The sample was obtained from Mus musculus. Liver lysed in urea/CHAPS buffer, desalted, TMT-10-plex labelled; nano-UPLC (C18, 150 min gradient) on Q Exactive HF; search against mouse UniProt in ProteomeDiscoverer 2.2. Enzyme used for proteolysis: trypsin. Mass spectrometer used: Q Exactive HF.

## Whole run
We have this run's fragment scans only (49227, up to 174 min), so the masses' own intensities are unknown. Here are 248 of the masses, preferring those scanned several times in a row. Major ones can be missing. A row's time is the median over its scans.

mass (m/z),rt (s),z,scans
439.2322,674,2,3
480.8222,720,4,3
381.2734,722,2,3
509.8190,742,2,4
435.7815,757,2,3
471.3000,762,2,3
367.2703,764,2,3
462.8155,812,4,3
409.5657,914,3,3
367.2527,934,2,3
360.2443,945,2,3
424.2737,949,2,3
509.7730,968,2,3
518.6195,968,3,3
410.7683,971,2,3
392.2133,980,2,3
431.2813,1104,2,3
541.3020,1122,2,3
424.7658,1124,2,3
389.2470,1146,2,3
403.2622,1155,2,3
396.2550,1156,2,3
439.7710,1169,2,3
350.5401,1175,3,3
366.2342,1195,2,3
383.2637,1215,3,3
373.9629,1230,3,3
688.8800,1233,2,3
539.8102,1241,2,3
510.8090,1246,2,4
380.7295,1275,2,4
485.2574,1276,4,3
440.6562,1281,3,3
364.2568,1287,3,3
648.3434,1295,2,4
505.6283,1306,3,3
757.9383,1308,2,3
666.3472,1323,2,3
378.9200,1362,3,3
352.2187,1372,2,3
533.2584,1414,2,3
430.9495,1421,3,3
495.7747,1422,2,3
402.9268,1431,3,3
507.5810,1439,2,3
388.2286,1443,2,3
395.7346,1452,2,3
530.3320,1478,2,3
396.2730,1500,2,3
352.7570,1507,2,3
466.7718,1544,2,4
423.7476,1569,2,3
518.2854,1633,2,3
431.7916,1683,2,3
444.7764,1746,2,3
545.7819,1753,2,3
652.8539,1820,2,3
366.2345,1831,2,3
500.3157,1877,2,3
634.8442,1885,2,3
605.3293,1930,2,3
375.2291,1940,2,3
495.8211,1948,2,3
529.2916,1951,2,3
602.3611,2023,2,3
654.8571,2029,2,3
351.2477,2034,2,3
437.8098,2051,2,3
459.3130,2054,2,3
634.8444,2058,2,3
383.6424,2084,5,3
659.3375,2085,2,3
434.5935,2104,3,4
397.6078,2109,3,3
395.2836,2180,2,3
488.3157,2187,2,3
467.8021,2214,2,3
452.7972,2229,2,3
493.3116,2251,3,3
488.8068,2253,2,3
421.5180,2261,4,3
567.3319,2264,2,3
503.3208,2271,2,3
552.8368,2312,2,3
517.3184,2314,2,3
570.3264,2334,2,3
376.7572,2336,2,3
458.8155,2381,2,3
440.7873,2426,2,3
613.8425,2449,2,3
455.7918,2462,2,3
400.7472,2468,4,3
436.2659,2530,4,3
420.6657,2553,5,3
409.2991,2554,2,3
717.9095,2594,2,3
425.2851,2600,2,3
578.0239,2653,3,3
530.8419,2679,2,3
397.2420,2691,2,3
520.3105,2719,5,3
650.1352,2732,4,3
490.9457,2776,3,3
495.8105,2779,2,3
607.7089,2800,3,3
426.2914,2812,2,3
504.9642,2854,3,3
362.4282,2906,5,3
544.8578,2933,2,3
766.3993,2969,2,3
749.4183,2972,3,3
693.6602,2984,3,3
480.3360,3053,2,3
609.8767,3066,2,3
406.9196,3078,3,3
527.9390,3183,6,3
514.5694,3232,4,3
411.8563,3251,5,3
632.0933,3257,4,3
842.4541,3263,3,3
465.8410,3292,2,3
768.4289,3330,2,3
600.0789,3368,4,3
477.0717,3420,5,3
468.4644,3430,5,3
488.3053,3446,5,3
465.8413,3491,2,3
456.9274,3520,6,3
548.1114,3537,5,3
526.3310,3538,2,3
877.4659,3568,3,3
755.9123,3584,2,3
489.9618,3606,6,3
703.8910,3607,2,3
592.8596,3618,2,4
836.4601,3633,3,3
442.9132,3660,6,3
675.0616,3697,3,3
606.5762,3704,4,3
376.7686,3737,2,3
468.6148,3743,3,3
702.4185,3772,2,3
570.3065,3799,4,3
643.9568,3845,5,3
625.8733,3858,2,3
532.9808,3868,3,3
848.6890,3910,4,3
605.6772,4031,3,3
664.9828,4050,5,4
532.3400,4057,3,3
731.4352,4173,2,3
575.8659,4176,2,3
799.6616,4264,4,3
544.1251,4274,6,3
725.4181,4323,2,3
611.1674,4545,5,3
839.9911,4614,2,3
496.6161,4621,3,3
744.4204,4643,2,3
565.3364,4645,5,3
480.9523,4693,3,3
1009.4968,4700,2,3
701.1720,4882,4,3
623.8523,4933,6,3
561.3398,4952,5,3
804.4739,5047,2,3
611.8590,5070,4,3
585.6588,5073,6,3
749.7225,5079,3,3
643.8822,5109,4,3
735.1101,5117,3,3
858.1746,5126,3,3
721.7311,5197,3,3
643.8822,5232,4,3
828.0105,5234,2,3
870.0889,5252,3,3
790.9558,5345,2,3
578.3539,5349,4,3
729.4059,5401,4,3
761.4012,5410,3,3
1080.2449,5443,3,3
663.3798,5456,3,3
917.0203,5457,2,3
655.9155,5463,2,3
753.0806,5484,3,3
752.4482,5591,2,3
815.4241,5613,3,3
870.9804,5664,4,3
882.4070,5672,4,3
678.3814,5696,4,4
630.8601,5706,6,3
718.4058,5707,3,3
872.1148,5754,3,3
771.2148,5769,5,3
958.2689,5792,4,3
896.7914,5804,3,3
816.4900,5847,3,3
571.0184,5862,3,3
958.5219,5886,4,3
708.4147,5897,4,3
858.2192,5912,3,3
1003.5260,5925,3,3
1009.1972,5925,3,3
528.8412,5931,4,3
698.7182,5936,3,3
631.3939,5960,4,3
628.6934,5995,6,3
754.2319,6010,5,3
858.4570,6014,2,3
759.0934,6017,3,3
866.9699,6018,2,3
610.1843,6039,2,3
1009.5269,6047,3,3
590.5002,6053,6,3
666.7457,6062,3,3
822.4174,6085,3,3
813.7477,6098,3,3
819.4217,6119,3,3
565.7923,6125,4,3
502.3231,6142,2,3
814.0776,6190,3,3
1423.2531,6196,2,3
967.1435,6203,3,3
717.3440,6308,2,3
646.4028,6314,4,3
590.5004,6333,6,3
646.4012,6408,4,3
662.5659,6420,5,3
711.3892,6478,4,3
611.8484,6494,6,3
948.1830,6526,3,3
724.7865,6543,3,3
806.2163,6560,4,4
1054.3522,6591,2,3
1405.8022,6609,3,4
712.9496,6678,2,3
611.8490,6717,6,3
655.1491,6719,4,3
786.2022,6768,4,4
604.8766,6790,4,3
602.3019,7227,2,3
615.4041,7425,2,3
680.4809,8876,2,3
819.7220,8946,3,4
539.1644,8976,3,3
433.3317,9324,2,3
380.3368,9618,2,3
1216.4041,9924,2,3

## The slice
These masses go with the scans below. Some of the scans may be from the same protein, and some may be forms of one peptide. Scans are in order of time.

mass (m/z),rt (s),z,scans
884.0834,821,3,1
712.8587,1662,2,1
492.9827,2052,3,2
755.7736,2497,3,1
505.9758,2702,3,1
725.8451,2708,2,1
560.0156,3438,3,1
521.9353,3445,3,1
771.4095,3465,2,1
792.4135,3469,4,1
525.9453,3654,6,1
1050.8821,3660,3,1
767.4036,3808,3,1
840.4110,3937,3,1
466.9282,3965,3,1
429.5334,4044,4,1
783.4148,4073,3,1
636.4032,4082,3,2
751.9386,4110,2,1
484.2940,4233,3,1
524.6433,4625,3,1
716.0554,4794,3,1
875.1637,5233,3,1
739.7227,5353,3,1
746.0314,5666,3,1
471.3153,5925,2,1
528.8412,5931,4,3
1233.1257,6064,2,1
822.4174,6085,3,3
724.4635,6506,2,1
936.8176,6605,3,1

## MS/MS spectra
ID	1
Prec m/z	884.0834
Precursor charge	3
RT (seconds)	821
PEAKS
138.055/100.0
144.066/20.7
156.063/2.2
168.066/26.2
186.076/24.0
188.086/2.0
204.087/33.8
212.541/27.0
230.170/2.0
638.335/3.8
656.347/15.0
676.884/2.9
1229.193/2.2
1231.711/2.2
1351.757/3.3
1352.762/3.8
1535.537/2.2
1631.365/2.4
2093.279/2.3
Ranking: no peptide assigned

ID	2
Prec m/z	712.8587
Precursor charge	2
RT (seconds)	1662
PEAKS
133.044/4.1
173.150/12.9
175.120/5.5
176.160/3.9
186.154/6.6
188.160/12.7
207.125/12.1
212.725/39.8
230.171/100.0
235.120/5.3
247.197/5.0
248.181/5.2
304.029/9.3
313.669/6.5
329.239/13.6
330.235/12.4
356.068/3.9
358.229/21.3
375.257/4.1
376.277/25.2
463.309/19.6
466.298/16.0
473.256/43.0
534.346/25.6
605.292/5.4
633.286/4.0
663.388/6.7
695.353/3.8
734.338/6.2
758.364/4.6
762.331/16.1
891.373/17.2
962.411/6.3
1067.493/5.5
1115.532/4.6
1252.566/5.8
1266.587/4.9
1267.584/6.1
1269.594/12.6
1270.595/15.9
Ranking:
* [+229.1629]-QDC[+57.0215]EEASK[+229.1629] 99%
From: Cingulin (Cgn, P59242)
Ion assignments:
- 376.277: y1
- 463.309: y2
- 534.346: y3
- 663.388: y4
- 1067.493: y7
- 358.229: b1
- 473.256: b2
- 633.286: b3
- 762.331: b4
- 891.373: b5
- 962.411: b6
- 330.235: a1
- 605.292: a3
- 734.338: a4
- 133.044: immonium C(cam)
- 230.171: cleaved tag

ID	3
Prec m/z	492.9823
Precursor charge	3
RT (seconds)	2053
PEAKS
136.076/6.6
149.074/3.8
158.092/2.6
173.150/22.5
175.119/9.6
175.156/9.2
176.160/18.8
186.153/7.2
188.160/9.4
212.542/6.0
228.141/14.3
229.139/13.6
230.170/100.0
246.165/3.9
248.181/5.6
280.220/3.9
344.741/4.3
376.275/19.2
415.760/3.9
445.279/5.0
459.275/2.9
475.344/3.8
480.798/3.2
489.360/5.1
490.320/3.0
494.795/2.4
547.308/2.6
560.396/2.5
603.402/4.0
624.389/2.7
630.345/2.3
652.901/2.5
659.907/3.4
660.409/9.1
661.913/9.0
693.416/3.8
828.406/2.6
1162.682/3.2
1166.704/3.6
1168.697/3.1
Ranking:
* [+229.1629]-K[+229.1629]ENSALK[+229.1629] 90%
From: COX assembly mitochondrial protein homolog (Cmc1, Q9CPZ8)
Ion assignments:
- 376.275: y1
- 489.360: y2
- 560.396: y3
- 415.760: b3^2
- 459.275: b4^2
- 494.795: b5^2
- 230.170: cleaved tag

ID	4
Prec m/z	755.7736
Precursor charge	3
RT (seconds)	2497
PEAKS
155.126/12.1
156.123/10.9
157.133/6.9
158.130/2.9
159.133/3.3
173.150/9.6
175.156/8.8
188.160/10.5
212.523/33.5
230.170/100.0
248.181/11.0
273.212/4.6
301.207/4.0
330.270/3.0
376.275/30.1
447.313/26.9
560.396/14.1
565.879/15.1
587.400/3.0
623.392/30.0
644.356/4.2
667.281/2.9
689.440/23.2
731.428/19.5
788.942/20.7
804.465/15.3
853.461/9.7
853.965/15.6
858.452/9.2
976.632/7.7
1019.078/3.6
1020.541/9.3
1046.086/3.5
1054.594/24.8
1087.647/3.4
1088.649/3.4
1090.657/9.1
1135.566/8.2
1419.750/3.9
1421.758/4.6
Ranking:
* [+229.1629]-AK[+229.1629]K[+229.1629]DDTDDEIAK[+229.1629] 99%
From: Calnexin (Canx, P35564)
Ion assignments:
- 376.275: y1
- 447.313: y2
- 560.396: y3
- 689.440: y4
- 804.465: y5
- 1020.541: y7
- 1135.566: y8
- 301.207: b1
- 565.879: b4^2
- 623.392: b5^2
- 731.428: b7^2
- 788.942: b8^2
- 853.461: b9^2
- 273.212: a1
- 230.170: cleaved tag
- 853.965: b9^2 M+1

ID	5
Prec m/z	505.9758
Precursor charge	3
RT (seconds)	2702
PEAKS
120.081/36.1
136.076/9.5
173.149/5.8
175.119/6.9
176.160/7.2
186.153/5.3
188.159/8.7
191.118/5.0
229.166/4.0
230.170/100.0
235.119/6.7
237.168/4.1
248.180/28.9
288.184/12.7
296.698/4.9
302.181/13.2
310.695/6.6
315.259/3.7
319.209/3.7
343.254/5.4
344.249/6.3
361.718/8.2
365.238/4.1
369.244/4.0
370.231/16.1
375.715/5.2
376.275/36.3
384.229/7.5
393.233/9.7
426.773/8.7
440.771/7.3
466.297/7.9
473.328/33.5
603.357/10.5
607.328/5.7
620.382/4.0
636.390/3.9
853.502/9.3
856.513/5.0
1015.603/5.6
Ranking:
* [+229.1629]-RPHFLYPK[+229.1629] 99%
From: Clusterin (Clu, Q06890)
Ion assignments:
- 376.275: y1
- 473.328: y2
- 237.168: y2^2
- 636.390: y3
- 620.382: b3
- 310.695: b3^2
- 384.229: b4^2
- 440.771: b5^2
- 466.297: b2-NH3
- 603.357: b3-NH3
- 302.181: b3-NH3^2
- 375.715: b4-NH3^2
- 120.081: immonium F
- 136.076: immonium Y
- 230.170: cleaved tag

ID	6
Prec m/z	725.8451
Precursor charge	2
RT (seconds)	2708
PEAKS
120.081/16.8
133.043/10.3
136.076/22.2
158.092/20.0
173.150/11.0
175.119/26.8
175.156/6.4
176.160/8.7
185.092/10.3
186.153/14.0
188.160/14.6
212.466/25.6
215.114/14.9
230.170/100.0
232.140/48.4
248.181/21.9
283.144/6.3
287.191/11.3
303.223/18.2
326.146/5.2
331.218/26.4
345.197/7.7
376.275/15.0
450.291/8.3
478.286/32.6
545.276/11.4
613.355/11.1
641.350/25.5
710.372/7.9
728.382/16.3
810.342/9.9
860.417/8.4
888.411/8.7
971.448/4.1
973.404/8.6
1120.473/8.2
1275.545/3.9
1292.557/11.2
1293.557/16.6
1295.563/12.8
Ranking:
* [+229.1629]-TFYSC[+57.0215]TTEGR 99%
From: Fibronectin (Fn1, P11276)
Ion assignments:
- 175.119: y1
- 232.140: y2
- 810.342: y7
- 973.404: y8
- 1120.473: y9
- 331.218: b1
- 478.286: b2
- 641.350: b3
- 728.382: b4
- 888.411: b5
- 158.092: y1-NH3
- 215.114: y2-NH3
- 710.372: b4-H2O
- 971.448: b6-H2O
- 303.223: a1
- 450.291: a2
- 613.355: a3
- 860.417: a5
- 120.081: immonium F
- 133.043: immonium C(cam)
- 136.076: immonium Y
- 230.170: cleaved tag

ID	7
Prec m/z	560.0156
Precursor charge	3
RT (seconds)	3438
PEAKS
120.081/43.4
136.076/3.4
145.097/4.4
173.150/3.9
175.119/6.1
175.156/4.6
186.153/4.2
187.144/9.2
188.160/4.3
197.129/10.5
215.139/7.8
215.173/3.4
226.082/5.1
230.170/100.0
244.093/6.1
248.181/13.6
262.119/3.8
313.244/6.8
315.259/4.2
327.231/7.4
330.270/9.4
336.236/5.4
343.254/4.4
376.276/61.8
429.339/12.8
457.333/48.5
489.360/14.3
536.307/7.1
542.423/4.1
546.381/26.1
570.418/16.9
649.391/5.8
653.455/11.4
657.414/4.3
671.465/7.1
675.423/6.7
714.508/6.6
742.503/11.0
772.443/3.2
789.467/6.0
Ranking:
* K[+229.1629]VITAFNEGLK[+229.1629] 90%
* [+229.1629]-KVITAFNEGLK[+229.1629] 5%
From: Hemoglobin subunit beta-2 (Hbb-b2, P02089) (or a close relative)
Ion assignments under the best match:
- 376.276: y1
- 489.360: y2
- 546.381: y3
- 675.423: y4
- 789.467: y5
- 457.333: b2
- 570.418: b3
- 671.465: b4
- 336.236: b4^2
- 742.503: b5
- 657.414: y4-H2O
- 772.443: y5-NH3
- 653.455: b4-H2O
- 327.231: b4-H2O^2
- 330.270: a1
- 429.339: a2
- 542.423: a3
- 714.508: a5
- 187.144: IT-CO internal
- 197.129: IT-H2O internal
- 215.139: IT internal
- 226.082: NE-H2O internal
- 244.093: NE internal
- 262.119: FN internal
- 120.081: immonium F
- 230.170: cleaved tag

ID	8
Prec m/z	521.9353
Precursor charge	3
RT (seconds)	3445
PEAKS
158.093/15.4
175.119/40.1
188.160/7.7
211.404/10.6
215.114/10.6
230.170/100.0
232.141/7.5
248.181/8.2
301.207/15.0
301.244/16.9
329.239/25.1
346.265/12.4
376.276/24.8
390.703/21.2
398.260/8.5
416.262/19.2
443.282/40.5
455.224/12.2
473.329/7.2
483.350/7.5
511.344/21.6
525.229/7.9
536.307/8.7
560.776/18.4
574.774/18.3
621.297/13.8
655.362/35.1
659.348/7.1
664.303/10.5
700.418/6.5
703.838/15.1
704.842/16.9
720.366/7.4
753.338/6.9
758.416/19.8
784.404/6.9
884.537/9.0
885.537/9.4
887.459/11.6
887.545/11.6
Ranking:
* [+229.1629]-VNPDEVGGEALGR with a sodium ion in place of a proton (+21.982 Da); the site is not settled 90%
From: Hemoglobin subunit beta-2 (Hbb-b2, P02089) (or a close relative)
Ion assignments:
- 175.119: y1
- 232.141: y2
- 416.262: y4
- 659.348: y7
- 758.416: y8
- 455.224: y9^2
- 329.239: b1
- 443.282: b2
- 655.362: b4
- 158.093: y1-NH3
- 215.114: y2-NH3
- 301.244: a1
- 230.170: cleaved tag

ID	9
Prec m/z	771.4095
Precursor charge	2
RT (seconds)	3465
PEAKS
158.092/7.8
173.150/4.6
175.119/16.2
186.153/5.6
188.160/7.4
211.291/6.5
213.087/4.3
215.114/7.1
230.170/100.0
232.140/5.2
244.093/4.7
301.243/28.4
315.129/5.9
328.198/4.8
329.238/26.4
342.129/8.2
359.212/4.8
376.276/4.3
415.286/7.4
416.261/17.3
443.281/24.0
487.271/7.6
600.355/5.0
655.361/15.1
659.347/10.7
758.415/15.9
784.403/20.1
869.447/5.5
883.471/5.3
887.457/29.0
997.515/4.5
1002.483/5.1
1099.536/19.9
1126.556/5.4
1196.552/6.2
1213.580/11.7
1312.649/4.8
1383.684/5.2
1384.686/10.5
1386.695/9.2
Compared with scan 8, this peptide measures about 21.98 Da lighter. Shared peaks include scan 8's b1, b2, b4, y1, y2, y4, y7 and y8.
Ranking:
* [+229.1629]-VNPDEVGGEALGR 99%
From: Hemoglobin subunit beta-2 (Hbb-b2, P02089) (or a close relative)
Ion assignments:
- 175.119: y1
- 232.140: y2
- 416.261: y4
- 659.347: y7
- 758.415: y8
- 887.457: y9
- 1002.483: y10
- 1099.536: y11
- 1213.580: y12
- 329.238: b1
- 443.281: b2
- 655.361: b4
- 784.403: b5
- 883.471: b6
- 997.515: b8
- 1126.556: b9
- 158.092: y1-NH3
- 215.114: y2-NH3
- 328.198: y3-NH3
- 869.447: y9-H2O
- 1196.552: y12-NH3
- 301.243: a1
- 415.286: a2
- 213.087: PD internal
- 244.093: GGE internal
- 315.129: GGEA internal
- 342.129: PDE internal
- 230.170: cleaved tag

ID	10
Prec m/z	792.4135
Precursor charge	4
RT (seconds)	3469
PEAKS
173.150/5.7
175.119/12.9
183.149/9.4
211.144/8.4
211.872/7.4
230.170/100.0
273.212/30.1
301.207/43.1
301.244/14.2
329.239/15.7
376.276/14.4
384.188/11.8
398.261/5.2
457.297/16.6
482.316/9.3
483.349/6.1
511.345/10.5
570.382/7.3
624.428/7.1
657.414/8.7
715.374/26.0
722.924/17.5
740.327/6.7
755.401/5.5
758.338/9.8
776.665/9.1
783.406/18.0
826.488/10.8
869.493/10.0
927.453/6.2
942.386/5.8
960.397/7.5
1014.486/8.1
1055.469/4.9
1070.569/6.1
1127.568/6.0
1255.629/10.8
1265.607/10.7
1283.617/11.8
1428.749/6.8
Ranking:
* [+229.1629]-VHTVRDEEC[+57.0215]SELSM[+15.9949]VADK[+229.1629]TEK[+229.1629] 60%
From: Major urinary protein 17 (Mup17, B5X0G2), if the peptide is right
Ion assignments:
- 376.276: y1
- 482.316: y4^2
- 329.239: b1
- 301.244: a1
- 230.170: cleaved tag
Probable co-eluting peptide: [+229.1629]-VQISPDSGGLPER (2+, m/z 792.44): y1 175.119, b2 457.297, b3 570.382, b4 657.414, y7 715.374, b6 869.493, y9 927.453, y10 1014.486, b9 1070.569, y11 1127.568, y12 1255.629

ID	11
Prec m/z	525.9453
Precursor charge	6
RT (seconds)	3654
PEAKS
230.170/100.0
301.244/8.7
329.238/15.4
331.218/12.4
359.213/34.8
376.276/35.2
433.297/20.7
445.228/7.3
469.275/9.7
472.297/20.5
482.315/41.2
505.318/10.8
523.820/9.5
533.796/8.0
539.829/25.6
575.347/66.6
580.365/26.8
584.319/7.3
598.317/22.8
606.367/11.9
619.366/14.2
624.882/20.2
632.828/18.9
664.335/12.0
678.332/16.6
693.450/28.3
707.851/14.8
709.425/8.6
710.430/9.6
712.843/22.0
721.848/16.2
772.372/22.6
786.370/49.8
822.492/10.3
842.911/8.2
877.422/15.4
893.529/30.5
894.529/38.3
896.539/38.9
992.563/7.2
Ranking:
* [+229.1629]-VHTVRDEEC[+57.0215]SELSMVADK[+229.1629]TEK[+229.1629] 99%
From: Major urinary protein 17 (Mup17, B5X0G2)
Ion assignments:
- 376.276: y1
- 505.318: y2
- 606.367: y3
- 482.315: y4^2
- 539.829: y5^2
- 575.347: y6^2
- 624.882: y7^2
- 329.238: b1
- 469.275: b6^2
- 533.796: b7^2
- 598.317: b8^2
- 678.332: b9^2
- 721.848: b10^2
- 786.370: b11^2
- 842.911: b12^2
- 712.843: b10-H2O^2
- 877.422: b13-H2O^2
- 301.244: a1
- 230.170: cleaved tag

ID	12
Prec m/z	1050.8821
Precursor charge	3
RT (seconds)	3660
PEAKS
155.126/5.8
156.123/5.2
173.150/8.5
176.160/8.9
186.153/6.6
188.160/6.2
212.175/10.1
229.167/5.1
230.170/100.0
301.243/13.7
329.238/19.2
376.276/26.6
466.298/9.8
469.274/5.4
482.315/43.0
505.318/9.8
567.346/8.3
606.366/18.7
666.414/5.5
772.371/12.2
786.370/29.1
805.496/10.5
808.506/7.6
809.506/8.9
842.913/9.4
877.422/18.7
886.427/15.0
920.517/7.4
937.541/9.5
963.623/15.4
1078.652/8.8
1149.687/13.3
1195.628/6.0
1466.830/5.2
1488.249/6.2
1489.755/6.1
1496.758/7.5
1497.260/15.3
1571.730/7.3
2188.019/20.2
The same neutral mass as scan 11, in a different charge state and at about the same time. Recurring here: scan 11's b1, b6^2, b11^2, b12^2, y1, y2, y3 and y4^2.
Ranking:
* [+229.1629]-VHTVRDEEC[+57.0215]SELSMVADK[+229.1629]TEK[+229.1629] 99%
From: Major urinary protein 17 (Mup17, B5X0G2)
Ion assignments:
- 376.276: y1
- 505.318: y2
- 606.366: y3
- 963.623: y4
- 482.315: y4^2
- 1078.652: y5
- 1149.687: y6
- 1466.830: y9
- 329.238: b1
- 466.298: b2
- 567.346: b3
- 666.414: b4
- 937.541: b6
- 469.274: b6^2
- 1195.628: b8
- 1571.730: b11
- 786.370: b11^2
- 842.913: b12^2
- 886.427: b13^2
- 2188.019: b17
- 920.517: b6-NH3
- 877.422: b13-H2O^2
- 301.243: a1
- 230.170: cleaved tag

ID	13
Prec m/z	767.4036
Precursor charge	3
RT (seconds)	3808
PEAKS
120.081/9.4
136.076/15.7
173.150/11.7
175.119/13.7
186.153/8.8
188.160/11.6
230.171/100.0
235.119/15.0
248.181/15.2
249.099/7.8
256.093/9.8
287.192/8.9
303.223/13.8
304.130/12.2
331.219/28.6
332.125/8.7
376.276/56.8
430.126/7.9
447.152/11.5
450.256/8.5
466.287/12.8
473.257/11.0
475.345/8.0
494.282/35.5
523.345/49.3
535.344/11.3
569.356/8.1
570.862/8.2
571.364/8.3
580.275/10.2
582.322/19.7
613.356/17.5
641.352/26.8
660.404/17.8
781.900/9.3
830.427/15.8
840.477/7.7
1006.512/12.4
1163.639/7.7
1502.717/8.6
Ranking: not identified

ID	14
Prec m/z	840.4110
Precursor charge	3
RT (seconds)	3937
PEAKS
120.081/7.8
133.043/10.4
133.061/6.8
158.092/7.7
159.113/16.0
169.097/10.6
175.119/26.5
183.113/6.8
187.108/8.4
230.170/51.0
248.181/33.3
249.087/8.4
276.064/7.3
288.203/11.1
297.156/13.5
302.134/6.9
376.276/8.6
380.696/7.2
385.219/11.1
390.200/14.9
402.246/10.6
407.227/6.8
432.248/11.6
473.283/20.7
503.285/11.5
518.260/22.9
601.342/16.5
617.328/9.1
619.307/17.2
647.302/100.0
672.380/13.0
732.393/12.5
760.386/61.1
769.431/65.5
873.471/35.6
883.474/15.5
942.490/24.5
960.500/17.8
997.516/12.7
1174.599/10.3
Ranking:
* [+229.1629]-C[+57.0215]QEILSVDC[+57.0215]STNNPAQANLR 99%
From: Clusterin (Clu, Q06890)
Ion assignments:
- 175.119: y1
- 288.203: y2
- 402.246: y3
- 473.283: y4
- 601.342: y5
- 672.380: y6
- 769.431: y7
- 385.219: y7^2
- 883.474: y8
- 997.516: y9
- 390.200: b1
- 518.260: b2
- 647.302: b3
- 760.386: b4
- 873.471: b5
- 960.500: b6
- 1174.599: b8
- 158.092: y1-NH3
- 942.490: b6-H2O
- 619.307: a3
- 732.393: a4
- 159.113: SV-CO internal
- 169.097: PA internal
- 187.108: SV internal
- 276.064: DC[+57.0215] internal
- 297.156: PAQ internal
- 302.134: SVD internal
- 133.043: immonium C(cam)
- 230.170: cleaved tag

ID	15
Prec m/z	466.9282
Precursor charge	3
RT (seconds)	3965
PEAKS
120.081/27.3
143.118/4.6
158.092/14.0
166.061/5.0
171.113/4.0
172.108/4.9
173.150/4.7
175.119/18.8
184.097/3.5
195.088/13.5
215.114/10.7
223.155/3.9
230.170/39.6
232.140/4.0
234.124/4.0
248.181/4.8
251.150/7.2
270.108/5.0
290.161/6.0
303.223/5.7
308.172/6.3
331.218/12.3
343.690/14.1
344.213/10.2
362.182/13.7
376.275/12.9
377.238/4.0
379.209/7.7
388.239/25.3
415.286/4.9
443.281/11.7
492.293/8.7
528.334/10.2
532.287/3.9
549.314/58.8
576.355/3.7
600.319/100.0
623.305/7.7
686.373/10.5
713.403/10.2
Ranking:
* [+229.1629]-FMDTVAEK[+229.1629] 90%
From: Clusterin (Clu, Q06890)
Ion assignments:
- 376.275: y1
- 576.355: y3
- 377.238: b1
- 623.305: b3
- 120.081: immonium F
- 230.170: cleaved tag

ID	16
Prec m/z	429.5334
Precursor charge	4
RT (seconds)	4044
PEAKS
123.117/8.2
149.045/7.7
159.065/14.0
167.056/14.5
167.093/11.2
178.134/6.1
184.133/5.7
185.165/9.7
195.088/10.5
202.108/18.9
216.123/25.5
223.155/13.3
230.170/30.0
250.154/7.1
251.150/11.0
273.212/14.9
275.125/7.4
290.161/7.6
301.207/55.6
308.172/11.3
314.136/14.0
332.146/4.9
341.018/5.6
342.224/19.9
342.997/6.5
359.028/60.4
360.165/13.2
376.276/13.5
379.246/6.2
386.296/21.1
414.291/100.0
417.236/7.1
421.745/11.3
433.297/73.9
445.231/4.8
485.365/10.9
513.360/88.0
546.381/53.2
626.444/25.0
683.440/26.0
Ranking:
* [+229.1629]-AIVIVLGHHLGK[+229.1629] 99%
From: Hemoglobin subunit beta-2 (Hbb-b2, P02089) (or a close relative)
Ion assignments:
- 376.276: y1
- 433.297: y2
- 546.381: y3
- 683.440: y4
- 342.224: y4^2
- 301.207: b1
- 414.291: b2
- 513.360: b3
- 626.444: b4
- 273.212: a1
- 386.296: a2
- 485.365: a3
- 167.093: GH-CO internal
- 195.088: GH internal
- 223.155: HL-CO internal
- 251.150: HL internal
- 275.125: HH internal
- 308.172: LGH internal
- 332.146: GHH internal
- 445.231: LGHH internal
- 230.170: cleaved tag

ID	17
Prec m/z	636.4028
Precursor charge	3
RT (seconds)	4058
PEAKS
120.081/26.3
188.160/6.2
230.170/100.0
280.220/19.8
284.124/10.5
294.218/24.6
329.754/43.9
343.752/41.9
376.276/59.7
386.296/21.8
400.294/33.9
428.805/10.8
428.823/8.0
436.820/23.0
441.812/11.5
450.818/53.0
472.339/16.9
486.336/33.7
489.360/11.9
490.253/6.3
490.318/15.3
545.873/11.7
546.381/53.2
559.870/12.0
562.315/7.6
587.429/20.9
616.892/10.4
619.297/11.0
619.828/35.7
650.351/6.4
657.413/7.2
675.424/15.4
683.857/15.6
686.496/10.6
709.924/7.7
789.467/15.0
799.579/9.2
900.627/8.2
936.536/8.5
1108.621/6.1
Against scan 7, this peptide measures about 229.16 Da heavier. Shared peaks include that scan's y1, y2, y3, y4 and y5. Shifted by that mass, divided by the ion's charge: that scan's b2 to 686.496, b3 to 799.579, b4 to 900.627, b4^2 to 450.818.
Ranking:
* [+229.1629]-K[+229.1629]VITAFNEGLK[+229.1629] 99%
From: Hemoglobin subunit beta-2 (Hbb-b2, P02089) (or a close relative)
Ion assignments:
- 376.276: y1
- 489.360: y2
- 546.381: y3
- 675.424: y4
- 789.467: y5
- 936.536: y6
- 1108.621: y8
- 587.429: b1
- 294.218: b1^2
- 686.496: b2
- 343.752: b2^2
- 799.579: b3
- 400.294: b3^2
- 900.627: b4
- 450.818: b4^2
- 486.336: b5^2
- 559.870: b6^2
- 616.892: b7^2
- 709.924: b9^2
- 657.413: y4-H2O
- 441.812: b4-H2O^2
- 120.081: immonium F
- 230.170: cleaved tag

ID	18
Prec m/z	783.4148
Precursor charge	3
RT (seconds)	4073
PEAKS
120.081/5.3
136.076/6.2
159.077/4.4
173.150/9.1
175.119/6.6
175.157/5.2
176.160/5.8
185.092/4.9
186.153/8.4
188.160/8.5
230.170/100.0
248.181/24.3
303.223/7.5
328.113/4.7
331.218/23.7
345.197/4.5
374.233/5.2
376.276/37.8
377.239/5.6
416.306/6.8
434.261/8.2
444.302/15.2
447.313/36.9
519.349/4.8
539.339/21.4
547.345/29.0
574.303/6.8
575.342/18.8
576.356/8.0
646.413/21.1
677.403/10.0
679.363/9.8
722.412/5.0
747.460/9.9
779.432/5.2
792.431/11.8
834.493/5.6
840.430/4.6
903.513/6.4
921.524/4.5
Ranking:
* [+229.1629]-TIMFGPDK[+229.1629]C[+57.0215]GEDYK[+229.1629] 99%
From: Calnexin (Canx, P35564) (or a close relative)
Ion assignments:
- 376.276: y1
- 539.339: y2
- 840.430: y5
- 679.363: y7^2
- 331.218: b1
- 444.302: b2
- 575.342: b3
- 722.412: b4
- 779.432: b5
- 303.223: a1
- 416.306: a2
- 547.345: a3
- 120.081: immonium F
- 136.076: immonium Y
- 230.170: cleaved tag

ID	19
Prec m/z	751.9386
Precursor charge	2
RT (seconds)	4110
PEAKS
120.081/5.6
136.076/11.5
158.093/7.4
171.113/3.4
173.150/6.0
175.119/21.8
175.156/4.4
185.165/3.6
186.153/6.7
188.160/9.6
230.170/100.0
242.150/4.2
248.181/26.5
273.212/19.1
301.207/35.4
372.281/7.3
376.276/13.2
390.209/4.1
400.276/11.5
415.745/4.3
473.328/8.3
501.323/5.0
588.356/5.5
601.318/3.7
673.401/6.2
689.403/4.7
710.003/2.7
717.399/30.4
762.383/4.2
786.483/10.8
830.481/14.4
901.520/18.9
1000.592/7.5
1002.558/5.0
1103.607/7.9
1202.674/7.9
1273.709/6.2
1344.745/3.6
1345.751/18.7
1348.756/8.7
Ranking:
* [+229.1629]-AVTSEIAVLQSR 99%
From: Dolichyl-diphosphooligosaccharide--protein glycosyltransferase subunit 1 (Rpn1, Q91YQ5)
Ion assignments:
- 175.119: y1
- 390.209: y3
- 673.401: y6
- 786.483: y7
- 1002.558: y9
- 1103.607: y10
- 1202.674: y11
- 301.207: b1
- 400.276: b2
- 501.323: b3
- 588.356: b4
- 717.399: b5
- 830.481: b6
- 901.520: b7
- 1000.592: b8
- 158.093: y1-NH3
- 273.212: a1
- 372.281: a2
- 473.328: a3
- 689.403: a5
- 171.113: AV internal
- 242.150: LQ internal
- 230.170: cleaved tag

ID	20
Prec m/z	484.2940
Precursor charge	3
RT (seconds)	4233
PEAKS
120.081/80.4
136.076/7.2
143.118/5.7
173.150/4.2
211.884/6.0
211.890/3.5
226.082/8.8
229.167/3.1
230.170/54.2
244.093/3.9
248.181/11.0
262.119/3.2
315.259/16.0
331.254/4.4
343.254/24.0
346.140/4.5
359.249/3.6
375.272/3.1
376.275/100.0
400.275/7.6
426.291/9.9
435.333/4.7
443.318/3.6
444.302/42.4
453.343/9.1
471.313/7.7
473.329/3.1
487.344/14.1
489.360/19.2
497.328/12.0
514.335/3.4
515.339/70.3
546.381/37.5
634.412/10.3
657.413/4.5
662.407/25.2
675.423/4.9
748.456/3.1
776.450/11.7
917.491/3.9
Relative to scan 7, the neutral mass is about 227.16 Da lighter. Recurring here: scan 7's y1, y2, y3 and y4. Shifted by that mass: that scan's b3 to 343.254 (b1 here), b4 to 444.302 (b2 here), b5 to 515.339 (b3 here).
Ranking:
* [+229.1629]-ITAFNEGLK[+229.1629] 99%
From: Hemoglobin subunit beta-2 (Hbb-b2, P02089) (or a close relative)
Ion assignments:
- 376.275: y1
- 489.360: y2
- 546.381: y3
- 675.423: y4
- 343.254: b1
- 444.302: b2
- 515.339: b3
- 662.407: b4
- 776.450: b5
- 359.249: y1-NH3
- 657.413: y4-H2O
- 426.291: b2-H2O
- 497.328: b3-H2O
- 315.259: a1
- 487.344: a3
- 634.412: a4
- 748.456: a5
- 226.082: NE-H2O internal
- 244.093: NE internal
- 262.119: FN internal
- 120.081: immonium F
- 230.170: cleaved tag

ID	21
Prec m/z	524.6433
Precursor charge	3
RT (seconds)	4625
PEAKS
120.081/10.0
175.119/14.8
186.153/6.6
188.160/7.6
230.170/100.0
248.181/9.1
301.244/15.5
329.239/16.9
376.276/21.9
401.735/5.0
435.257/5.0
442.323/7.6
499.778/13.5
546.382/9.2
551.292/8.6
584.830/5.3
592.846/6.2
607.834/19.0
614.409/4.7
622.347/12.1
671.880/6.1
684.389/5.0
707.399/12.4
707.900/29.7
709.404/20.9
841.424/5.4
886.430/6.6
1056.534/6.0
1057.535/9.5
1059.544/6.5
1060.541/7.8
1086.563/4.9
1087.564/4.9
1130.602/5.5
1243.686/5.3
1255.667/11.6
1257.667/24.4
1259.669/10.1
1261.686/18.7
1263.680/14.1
Ranking:
* [+229.1629]-VITAFNEGLK[+229.1629], carrying a sodium ion in place of a proton (+21.982 Da) at an undetermined site 90%
From: Hemoglobin subunit beta-2 (Hbb-b2, P02089) (or a close relative)
Ion assignments:
- 376.276: y1
- 546.382: y3
- 1130.602: y8
- 1243.686: y9
- 622.347: y9^2
- 329.239: b1
- 442.323: b2
- 614.409: b4
- 301.244: a1
- 120.081: immonium F
- 230.170: cleaved tag

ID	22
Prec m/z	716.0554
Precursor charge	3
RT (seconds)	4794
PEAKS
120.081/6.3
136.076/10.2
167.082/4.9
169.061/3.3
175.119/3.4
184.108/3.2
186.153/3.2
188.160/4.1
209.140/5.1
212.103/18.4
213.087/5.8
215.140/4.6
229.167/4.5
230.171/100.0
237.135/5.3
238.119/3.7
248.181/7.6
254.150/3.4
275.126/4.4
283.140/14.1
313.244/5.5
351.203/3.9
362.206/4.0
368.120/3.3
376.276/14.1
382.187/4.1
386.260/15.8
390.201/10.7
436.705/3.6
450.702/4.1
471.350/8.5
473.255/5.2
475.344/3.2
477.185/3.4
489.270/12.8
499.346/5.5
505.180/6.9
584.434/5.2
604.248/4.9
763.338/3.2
Ranking:
* [+229.1629]-ENFGTTPHLSQTN[+0.9840]LK[+229.1629] 20%
* [+229.1629]-C[+57.0215]C[+57.0215]VNPFLYAFIGVK[+229.1629] 10%
* [+229.1629]-ENFGTTPHLSQ[+0.9840]TNLK[+229.1629] 10%
From: Fibrous sheath-interacting protein 2 (Fsip2, A2ARZ3), if the peptide is right
Ion assignments under the best match:
- 376.276: y1
- 473.255: b2
- 471.350: y2-H2O
- 120.081: immonium F
- 230.171: cleaved tag

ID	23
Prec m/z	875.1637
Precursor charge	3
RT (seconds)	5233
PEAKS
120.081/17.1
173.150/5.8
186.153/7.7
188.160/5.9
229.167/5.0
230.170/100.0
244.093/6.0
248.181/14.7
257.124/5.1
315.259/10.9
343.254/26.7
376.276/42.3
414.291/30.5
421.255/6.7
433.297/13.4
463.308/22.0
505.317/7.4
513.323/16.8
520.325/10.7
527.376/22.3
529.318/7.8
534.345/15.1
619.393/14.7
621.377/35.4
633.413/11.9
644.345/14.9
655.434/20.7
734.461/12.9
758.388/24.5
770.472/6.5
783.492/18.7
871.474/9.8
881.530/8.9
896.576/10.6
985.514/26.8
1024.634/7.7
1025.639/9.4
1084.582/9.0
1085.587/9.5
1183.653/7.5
Ranking:
* [+229.1629]-LALQQLQAQMEDYK[+229.1629]EK[+229.1629] 99%
From: Cingulin (Cgn, P59242)
Ion assignments:
- 376.276: y1
- 505.317: y2
- 1025.639: y4
- 513.323: y4^2
- 343.254: b1
- 414.291: b2
- 527.376: b3
- 655.434: b4
- 783.492: b5
- 896.576: b6
- 1024.634: b7
- 315.259: a1
- 230.170: cleaved tag
Probable co-eluting peptide: [+229.1629]-LGEDNINVVEGNEQFISASK[+229.1629] (3+, m/z 874.46): y2 463.308, b3 529.318, y3 534.345, y4 621.377, b4 644.345, y5 734.461, b5 758.388, b6 871.474, y6 881.530, b7 985.514, b8 1084.582, b9 1183.653

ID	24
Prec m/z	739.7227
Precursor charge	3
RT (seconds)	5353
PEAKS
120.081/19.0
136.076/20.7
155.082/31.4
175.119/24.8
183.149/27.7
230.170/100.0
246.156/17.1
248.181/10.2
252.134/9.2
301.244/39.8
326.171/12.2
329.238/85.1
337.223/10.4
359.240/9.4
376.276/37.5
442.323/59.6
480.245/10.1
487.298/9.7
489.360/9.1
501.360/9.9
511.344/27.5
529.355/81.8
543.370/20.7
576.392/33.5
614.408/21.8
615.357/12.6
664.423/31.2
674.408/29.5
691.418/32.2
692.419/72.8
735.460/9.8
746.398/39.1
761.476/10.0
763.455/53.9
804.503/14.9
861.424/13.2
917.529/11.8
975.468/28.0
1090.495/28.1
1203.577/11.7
Ranking:
* [+229.1629]-VLSYAPGPLDNDMQQLAR 99%
From: Sepiapterin reductase (Spr, Q64105)
Ion assignments:
- 175.119: y1
- 246.156: y2
- 359.240: y3
- 487.298: y4
- 615.357: y5
- 746.398: y6
- 861.424: y7
- 975.468: y8
- 1090.495: y9
- 1203.577: y10
- 329.238: b1
- 442.323: b2
- 529.355: b3
- 692.419: b4
- 763.455: b5
- 917.529: b7
- 511.344: b3-H2O
- 674.408: b4-H2O
- 301.244: a1
- 501.360: a3
- 664.423: a4
- 735.460: a5
- 155.082: PG internal
- 252.134: PGP internal
- 326.171: PLD internal
- 480.245: PGPLD internal
- 136.076: immonium Y
- 230.170: cleaved tag
Probable co-eluting peptide: [+229.1629]-VITAFNDGLNHLDSLK[+229.1629] (3+, m/z 739.09): y1 376.276, y2 489.360, b3 543.370, y3 576.392, b4 614.408, y4 691.418, b5 761.476, y5 804.503

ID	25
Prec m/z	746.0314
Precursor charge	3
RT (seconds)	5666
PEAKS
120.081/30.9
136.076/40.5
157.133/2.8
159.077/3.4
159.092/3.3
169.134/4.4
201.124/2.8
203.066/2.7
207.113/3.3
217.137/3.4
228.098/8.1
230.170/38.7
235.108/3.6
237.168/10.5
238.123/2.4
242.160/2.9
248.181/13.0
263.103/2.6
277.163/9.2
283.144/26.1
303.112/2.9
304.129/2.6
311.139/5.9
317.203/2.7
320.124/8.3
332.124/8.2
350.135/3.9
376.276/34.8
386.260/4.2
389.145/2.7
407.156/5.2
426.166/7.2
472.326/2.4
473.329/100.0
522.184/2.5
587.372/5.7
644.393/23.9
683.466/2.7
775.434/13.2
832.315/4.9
Ranking:
* YFDSFGDLSSASAIMGNPK[+229.1629] 90%
From: Hemoglobin subunit beta-2 (Hbb-b2, P02089) (or a close relative)
Ion assignments:
- 376.276: y1
- 473.329: y2
- 237.168: y2^2
- 587.372: y3
- 644.393: y4
- 775.434: y5
- 311.139: b2
- 426.166: b3
- 832.315: b7
- 283.144: a2
- 159.077: SA internal
- 201.124: LS internal
- 203.066: DS internal
- 207.113: SF-CO internal
- 235.108: SF internal
- 263.103: FD internal
- 303.112: MGN internal
- 320.124: FGD internal
- 332.124: FDS-H2O internal
- 350.135: FDS internal
- 407.156: DSFG internal
- 120.081: immonium F
- 136.076: immonium Y
- 230.170: cleaved tag

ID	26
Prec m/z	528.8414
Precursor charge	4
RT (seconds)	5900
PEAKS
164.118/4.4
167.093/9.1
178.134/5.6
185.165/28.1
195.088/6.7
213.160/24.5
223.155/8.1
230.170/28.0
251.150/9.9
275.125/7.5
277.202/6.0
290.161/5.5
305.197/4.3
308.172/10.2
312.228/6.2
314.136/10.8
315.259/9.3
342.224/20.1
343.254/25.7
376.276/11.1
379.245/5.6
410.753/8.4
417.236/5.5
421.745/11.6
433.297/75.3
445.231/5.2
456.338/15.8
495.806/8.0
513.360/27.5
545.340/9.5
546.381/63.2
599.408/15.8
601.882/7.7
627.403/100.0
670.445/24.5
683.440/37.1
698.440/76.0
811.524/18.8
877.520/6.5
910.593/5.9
Relative to scan 16, this peptide measures about 397.23 Da heavier. The peaks in common include that scan's y1, y2, y3, y4 and y4^2. Shifted by that mass: that scan's b1 to 698.440 (b5 here), b2 to 811.524 (b6 here), b3 to 910.593 (b7 here).
Ranking:
* [+229.1629]-LLGNAIVIVLGHHLGK[+229.1629] 99%
From: Hemoglobin subunit beta-2 (Hbb-b2, P02089) (or a close relative)
Ion assignments:
- 376.276: y1
- 433.297: y2
- 546.381: y3
- 683.440: y4
- 342.224: y4^2
- 410.753: y5^2
- 877.520: y6
- 495.806: y7^2
- 545.340: y8^2
- 601.882: y9^2
- 343.254: b1
- 456.338: b2
- 513.360: b3
- 627.403: b4
- 698.440: b5
- 811.524: b6
- 910.593: b7
- 315.259: a1
- 599.408: a4
- 670.445: a5
- 167.093: GH-CO internal
- 185.165: IV-CO internal
- 195.088: GH internal
- 213.160: IV internal
- 223.155: HL-CO internal
- 251.150: HL internal
- 275.125: HH internal
- 308.172: LGH internal
- 312.228: VIV internal
- 445.231: LGHH internal
- 230.170: cleaved tag

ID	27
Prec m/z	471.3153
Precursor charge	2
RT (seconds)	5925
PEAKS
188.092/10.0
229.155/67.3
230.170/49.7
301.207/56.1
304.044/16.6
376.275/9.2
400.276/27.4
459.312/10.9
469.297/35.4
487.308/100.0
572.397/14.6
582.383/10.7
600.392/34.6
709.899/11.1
Ranking: unidentified

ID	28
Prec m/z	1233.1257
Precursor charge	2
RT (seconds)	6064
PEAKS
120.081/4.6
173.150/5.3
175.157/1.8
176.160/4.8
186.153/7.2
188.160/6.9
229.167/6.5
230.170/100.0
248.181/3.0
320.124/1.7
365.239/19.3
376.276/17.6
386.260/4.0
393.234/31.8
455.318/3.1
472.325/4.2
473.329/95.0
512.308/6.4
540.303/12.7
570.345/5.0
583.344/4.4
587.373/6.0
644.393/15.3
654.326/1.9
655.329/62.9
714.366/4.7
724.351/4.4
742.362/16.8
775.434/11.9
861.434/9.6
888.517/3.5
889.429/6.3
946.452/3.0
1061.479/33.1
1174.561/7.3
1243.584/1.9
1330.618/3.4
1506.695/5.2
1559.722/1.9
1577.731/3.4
Against scan 25, this peptide measures about 229.16 Da heavier. Shared peaks include that scan's y1, y2, y3, y4 and y5. Moved by the same mass: that scan's b2 to 540.303, b3 to 655.329, b7 to 1061.479.
Ranking:
* [+229.1629]-YFDSFGDLSSASAIMGNPK[+229.1629] 99%
From: Hemoglobin subunit beta-2 (Hbb-b2, P02089) (or a close relative)
Ion assignments:
- 376.276: y1
- 473.329: y2
- 587.373: y3
- 644.393: y4
- 775.434: y5
- 888.517: y6
- 393.234: b1
- 540.303: b2
- 655.329: b3
- 742.362: b4
- 889.429: b5
- 946.452: b6
- 1061.479: b7
- 1174.561: b8
- 1506.695: b12
- 1577.731: b13
- 455.318: y2-H2O
- 570.345: y3-NH3
- 724.351: b4-H2O
- 1243.584: b9-H2O
- 1330.618: b10-H2O
- 1559.722: b13-H2O
- 365.239: a1
- 512.308: a2
- 714.366: a4
- 861.434: a5
- 320.124: FGD internal
- 120.081: immonium F
- 230.170: cleaved tag

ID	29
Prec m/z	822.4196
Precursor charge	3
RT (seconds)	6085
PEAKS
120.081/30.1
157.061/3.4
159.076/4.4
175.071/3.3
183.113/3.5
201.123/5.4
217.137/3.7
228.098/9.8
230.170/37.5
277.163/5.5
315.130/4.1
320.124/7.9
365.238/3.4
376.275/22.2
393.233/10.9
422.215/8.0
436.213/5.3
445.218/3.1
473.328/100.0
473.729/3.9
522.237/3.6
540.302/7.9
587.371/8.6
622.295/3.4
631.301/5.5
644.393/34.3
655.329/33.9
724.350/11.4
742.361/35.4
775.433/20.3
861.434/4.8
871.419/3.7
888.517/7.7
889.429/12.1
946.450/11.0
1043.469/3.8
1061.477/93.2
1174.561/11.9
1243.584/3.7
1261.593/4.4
Same neutral mass as scan 28, at another charge and at about the same time. The peaks in common include scan 28's b7, b8, y1, y2, y3, y4, y5 and y6.
Ranking:
* [+229.1629]-YFDSFGDLSSASAIMGNPK[+229.1629] 99%
From: Hemoglobin subunit beta-2 (Hbb-b2, P02089) (or a close relative)
Ion assignments:
- 376.275: y1
- 473.328: y2
- 587.371: y3
- 644.393: y4
- 775.433: y5
- 888.517: y6
- 393.233: b1
- 540.302: b2
- 655.329: b3
- 742.361: b4
- 889.429: b5
- 946.450: b6
- 1061.477: b7
- 1174.561: b8
- 1261.593: b9
- 724.350: b4-H2O
- 871.419: b5-H2O
- 1043.469: b7-H2O
- 1243.584: b9-H2O
- 365.238: a1
- 861.434: a5
- 157.061: SS-H2O internal
- 159.076: SA internal
- 175.071: SS internal
- 183.113: LS-H2O internal
- 201.123: LS internal
- 320.124: FGD internal
- 120.081: immonium F
- 230.170: cleaved tag

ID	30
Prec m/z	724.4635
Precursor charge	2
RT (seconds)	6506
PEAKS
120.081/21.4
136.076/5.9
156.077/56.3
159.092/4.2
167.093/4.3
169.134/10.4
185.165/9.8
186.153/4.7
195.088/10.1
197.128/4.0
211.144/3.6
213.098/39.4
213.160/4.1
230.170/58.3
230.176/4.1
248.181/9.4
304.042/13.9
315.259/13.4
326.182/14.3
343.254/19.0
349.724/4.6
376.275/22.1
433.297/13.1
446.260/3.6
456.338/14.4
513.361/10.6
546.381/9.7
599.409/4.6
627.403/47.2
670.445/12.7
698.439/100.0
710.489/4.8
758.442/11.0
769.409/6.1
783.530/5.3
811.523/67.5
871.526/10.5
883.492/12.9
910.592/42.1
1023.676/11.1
Compared with scan 26, this peptide measures about 664.42 Da lighter. Shared peaks include that scan's b1, b2, b3, b4, b5, b6 and b7. Moved by the same mass: that scan's y6 to 213.098 (y2 here).
Ranking:
* [+229.1629]-LLGNAIVIVLGH 99%
From: Hemoglobin subunit beta-2 (Hbb-b2, P02089) (or a close relative)
Ion assignments:
- 156.077: y1
- 213.098: y2
- 326.182: y3
- 343.254: b1
- 456.338: b2
- 513.361: b3
- 627.403: b4
- 698.439: b5
- 811.523: b6
- 910.592: b7
- 1023.676: b8
- 195.088: y2-H2O
- 315.259: a1
- 599.409: a4
- 670.445: a5
- 783.530: a6
- 185.165: IV-CO internal
- 213.160: IV internal
- 230.170: cleaved tag

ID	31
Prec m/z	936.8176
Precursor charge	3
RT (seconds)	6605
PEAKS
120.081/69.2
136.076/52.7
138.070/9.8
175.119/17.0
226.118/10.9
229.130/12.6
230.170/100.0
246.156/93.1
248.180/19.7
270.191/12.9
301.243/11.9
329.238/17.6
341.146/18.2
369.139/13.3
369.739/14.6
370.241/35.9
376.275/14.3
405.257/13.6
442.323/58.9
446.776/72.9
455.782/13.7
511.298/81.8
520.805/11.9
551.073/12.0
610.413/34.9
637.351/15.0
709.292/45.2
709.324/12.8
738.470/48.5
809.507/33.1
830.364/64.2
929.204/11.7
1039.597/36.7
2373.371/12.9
Ranking:
* [+229.1629]-VLPAQATEYAFAFIQVPQDEDAR 90%
From: Staphylococcal nuclease domain-containing protein 1 (Snd1, Q78PY7)
Ion assignments:
- 175.119: y1
- 246.156: y2
- 830.364: y7
- 329.238: b1
- 442.323: b2
- 610.413: b4
- 738.470: b5
- 809.507: b6
- 1039.597: b8
- 229.130: y2-NH3
- 301.243: a1
- 226.118: PQ internal
- 341.146: PQD internal
- 120.081: immonium F
- 136.076: immonium Y
- 230.170: cleaved tag

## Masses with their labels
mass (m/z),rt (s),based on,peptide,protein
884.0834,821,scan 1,not assigned,-
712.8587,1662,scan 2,[+229.1629]-QDC[+57.0215]EEASK[+229.1629],Cgn
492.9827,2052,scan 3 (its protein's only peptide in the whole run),[+229.1629]-K[+229.1629]ENSALK[+229.1629],Cmc1 (rests on one peptide)
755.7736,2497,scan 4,[+229.1629]-AK[+229.1629]K[+229.1629]DDTDDEIAK[+229.1629],Canx
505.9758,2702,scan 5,[+229.1629]-RPHFLYPK[+229.1629],Clu
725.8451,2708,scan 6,[+229.1629]-TFYSC[+57.0215]TTEGR,Fn1
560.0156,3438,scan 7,K[+229.1629]VITAFNEGLK[+229.1629] (site uncertain),Hbb-b2 (or a close relative)
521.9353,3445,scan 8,[+229.1629]-VNPDEVGGEALGR with a sodium ion in place of a proton (+21.982 Da) (unlocalised),Hbb-b2 (or a close relative)
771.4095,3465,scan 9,[+229.1629]-VNPDEVGGEALGR,Hbb-b2 (or a close relative)
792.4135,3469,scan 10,[+229.1629]-VHTVRDEEC[+57.0215]SELSM[+15.9949]VADK[+229.1629]TEK[+229.1629] (uncertain),"Mup17, if the peptide is right"
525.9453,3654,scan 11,[+229.1629]-VHTVRDEEC[+57.0215]SELSMVADK[+229.1629]TEK[+229.1629],Mup17
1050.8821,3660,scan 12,[+229.1629]-VHTVRDEEC[+57.0215]SELSMVADK[+229.1629]TEK[+229.1629],Mup17
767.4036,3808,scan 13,not assigned,-
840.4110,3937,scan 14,[+229.1629]-C[+57.0215]QEILSVDC[+57.0215]STNNPAQANLR,Clu
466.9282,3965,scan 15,[+229.1629]-FMDTVAEK[+229.1629],Clu
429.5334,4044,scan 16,[+229.1629]-AIVIVLGHHLGK[+229.1629],Hbb-b2 (or a close relative)
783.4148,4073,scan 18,[+229.1629]-TIMFGPDK[+229.1629]C[+57.0215]GEDYK[+229.1629],Canx (or a close relative)
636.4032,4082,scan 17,[+229.1629]-K[+229.1629]VITAFNEGLK[+229.1629],Hbb-b2 (or a close relative)
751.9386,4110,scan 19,[+229.1629]-AVTSEIAVLQSR,Rpn1
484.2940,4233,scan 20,[+229.1629]-ITAFNEGLK[+229.1629],Hbb-b2 (or a close relative)
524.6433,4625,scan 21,"[+229.1629]-VITAFNEGLK[+229.1629], carrying a sodium ion in place of a proton (+21.982 Da) at an undetermined site",Hbb-b2 (or a close relative)
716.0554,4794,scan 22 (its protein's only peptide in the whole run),[+229.1629]-ENFGTTPHLSQTN[+0.9840]LK[+229.1629] (only a guess),"Fsip2, if the peptide is right (rests on one peptide)"
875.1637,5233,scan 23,[+229.1629]-LALQQLQAQMEDYK[+229.1629]EK[+229.1629],Cgn
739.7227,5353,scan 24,[+229.1629]-VLSYAPGPLDNDMQQLAR,Spr
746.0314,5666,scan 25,YFDSFGDLSSASAIMGNPK[+229.1629],Hbb-b2 (or a close relative)
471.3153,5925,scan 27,not assigned,-
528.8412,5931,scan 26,[+229.1629]-LLGNAIVIVLGHHLGK[+229.1629],Hbb-b2 (or a close relative)
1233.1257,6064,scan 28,[+229.1629]-YFDSFGDLSSASAIMGNPK[+229.1629],Hbb-b2 (or a close relative)
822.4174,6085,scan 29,[+229.1629]-YFDSFGDLSSASAIMGNPK[+229.1629],Hbb-b2 (or a close relative)
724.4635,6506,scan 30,[+229.1629]-LLGNAIVIVLGH,Hbb-b2 (or a close relative)
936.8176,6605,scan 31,[+229.1629]-VLPAQATEYAFAFIQVPQDEDAR,Snd1

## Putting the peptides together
- Scans 2 and 23: 2 peptides of Cingulin (Cgn, P59242). These scans cover residues 683-690 and 855-870 of its 1191 residues.
- Scans 4 and 18: 2 peptides of Calnexin (Canx, P35564). These scans cover residues 89-100 and 187-200 of its 591 residues. 1 of the peptides could also come from a close relative.
- Scans 5, 14 and 15: 3 peptides of Clusterin (Clu, Q06890). These scans cover residues 214-221, 304-323 and 429-436 of its 448 residues.
- Scans 7, 8, 9, 16, 17, 20, 21, 25, 26, 28, 29 and 30: 8 peptides of Hemoglobin subunit beta-2 (Hbb-b2, P02089). These scans cover residues 19-31, 42-60, 67-77 and 106-121 of its 147 residues.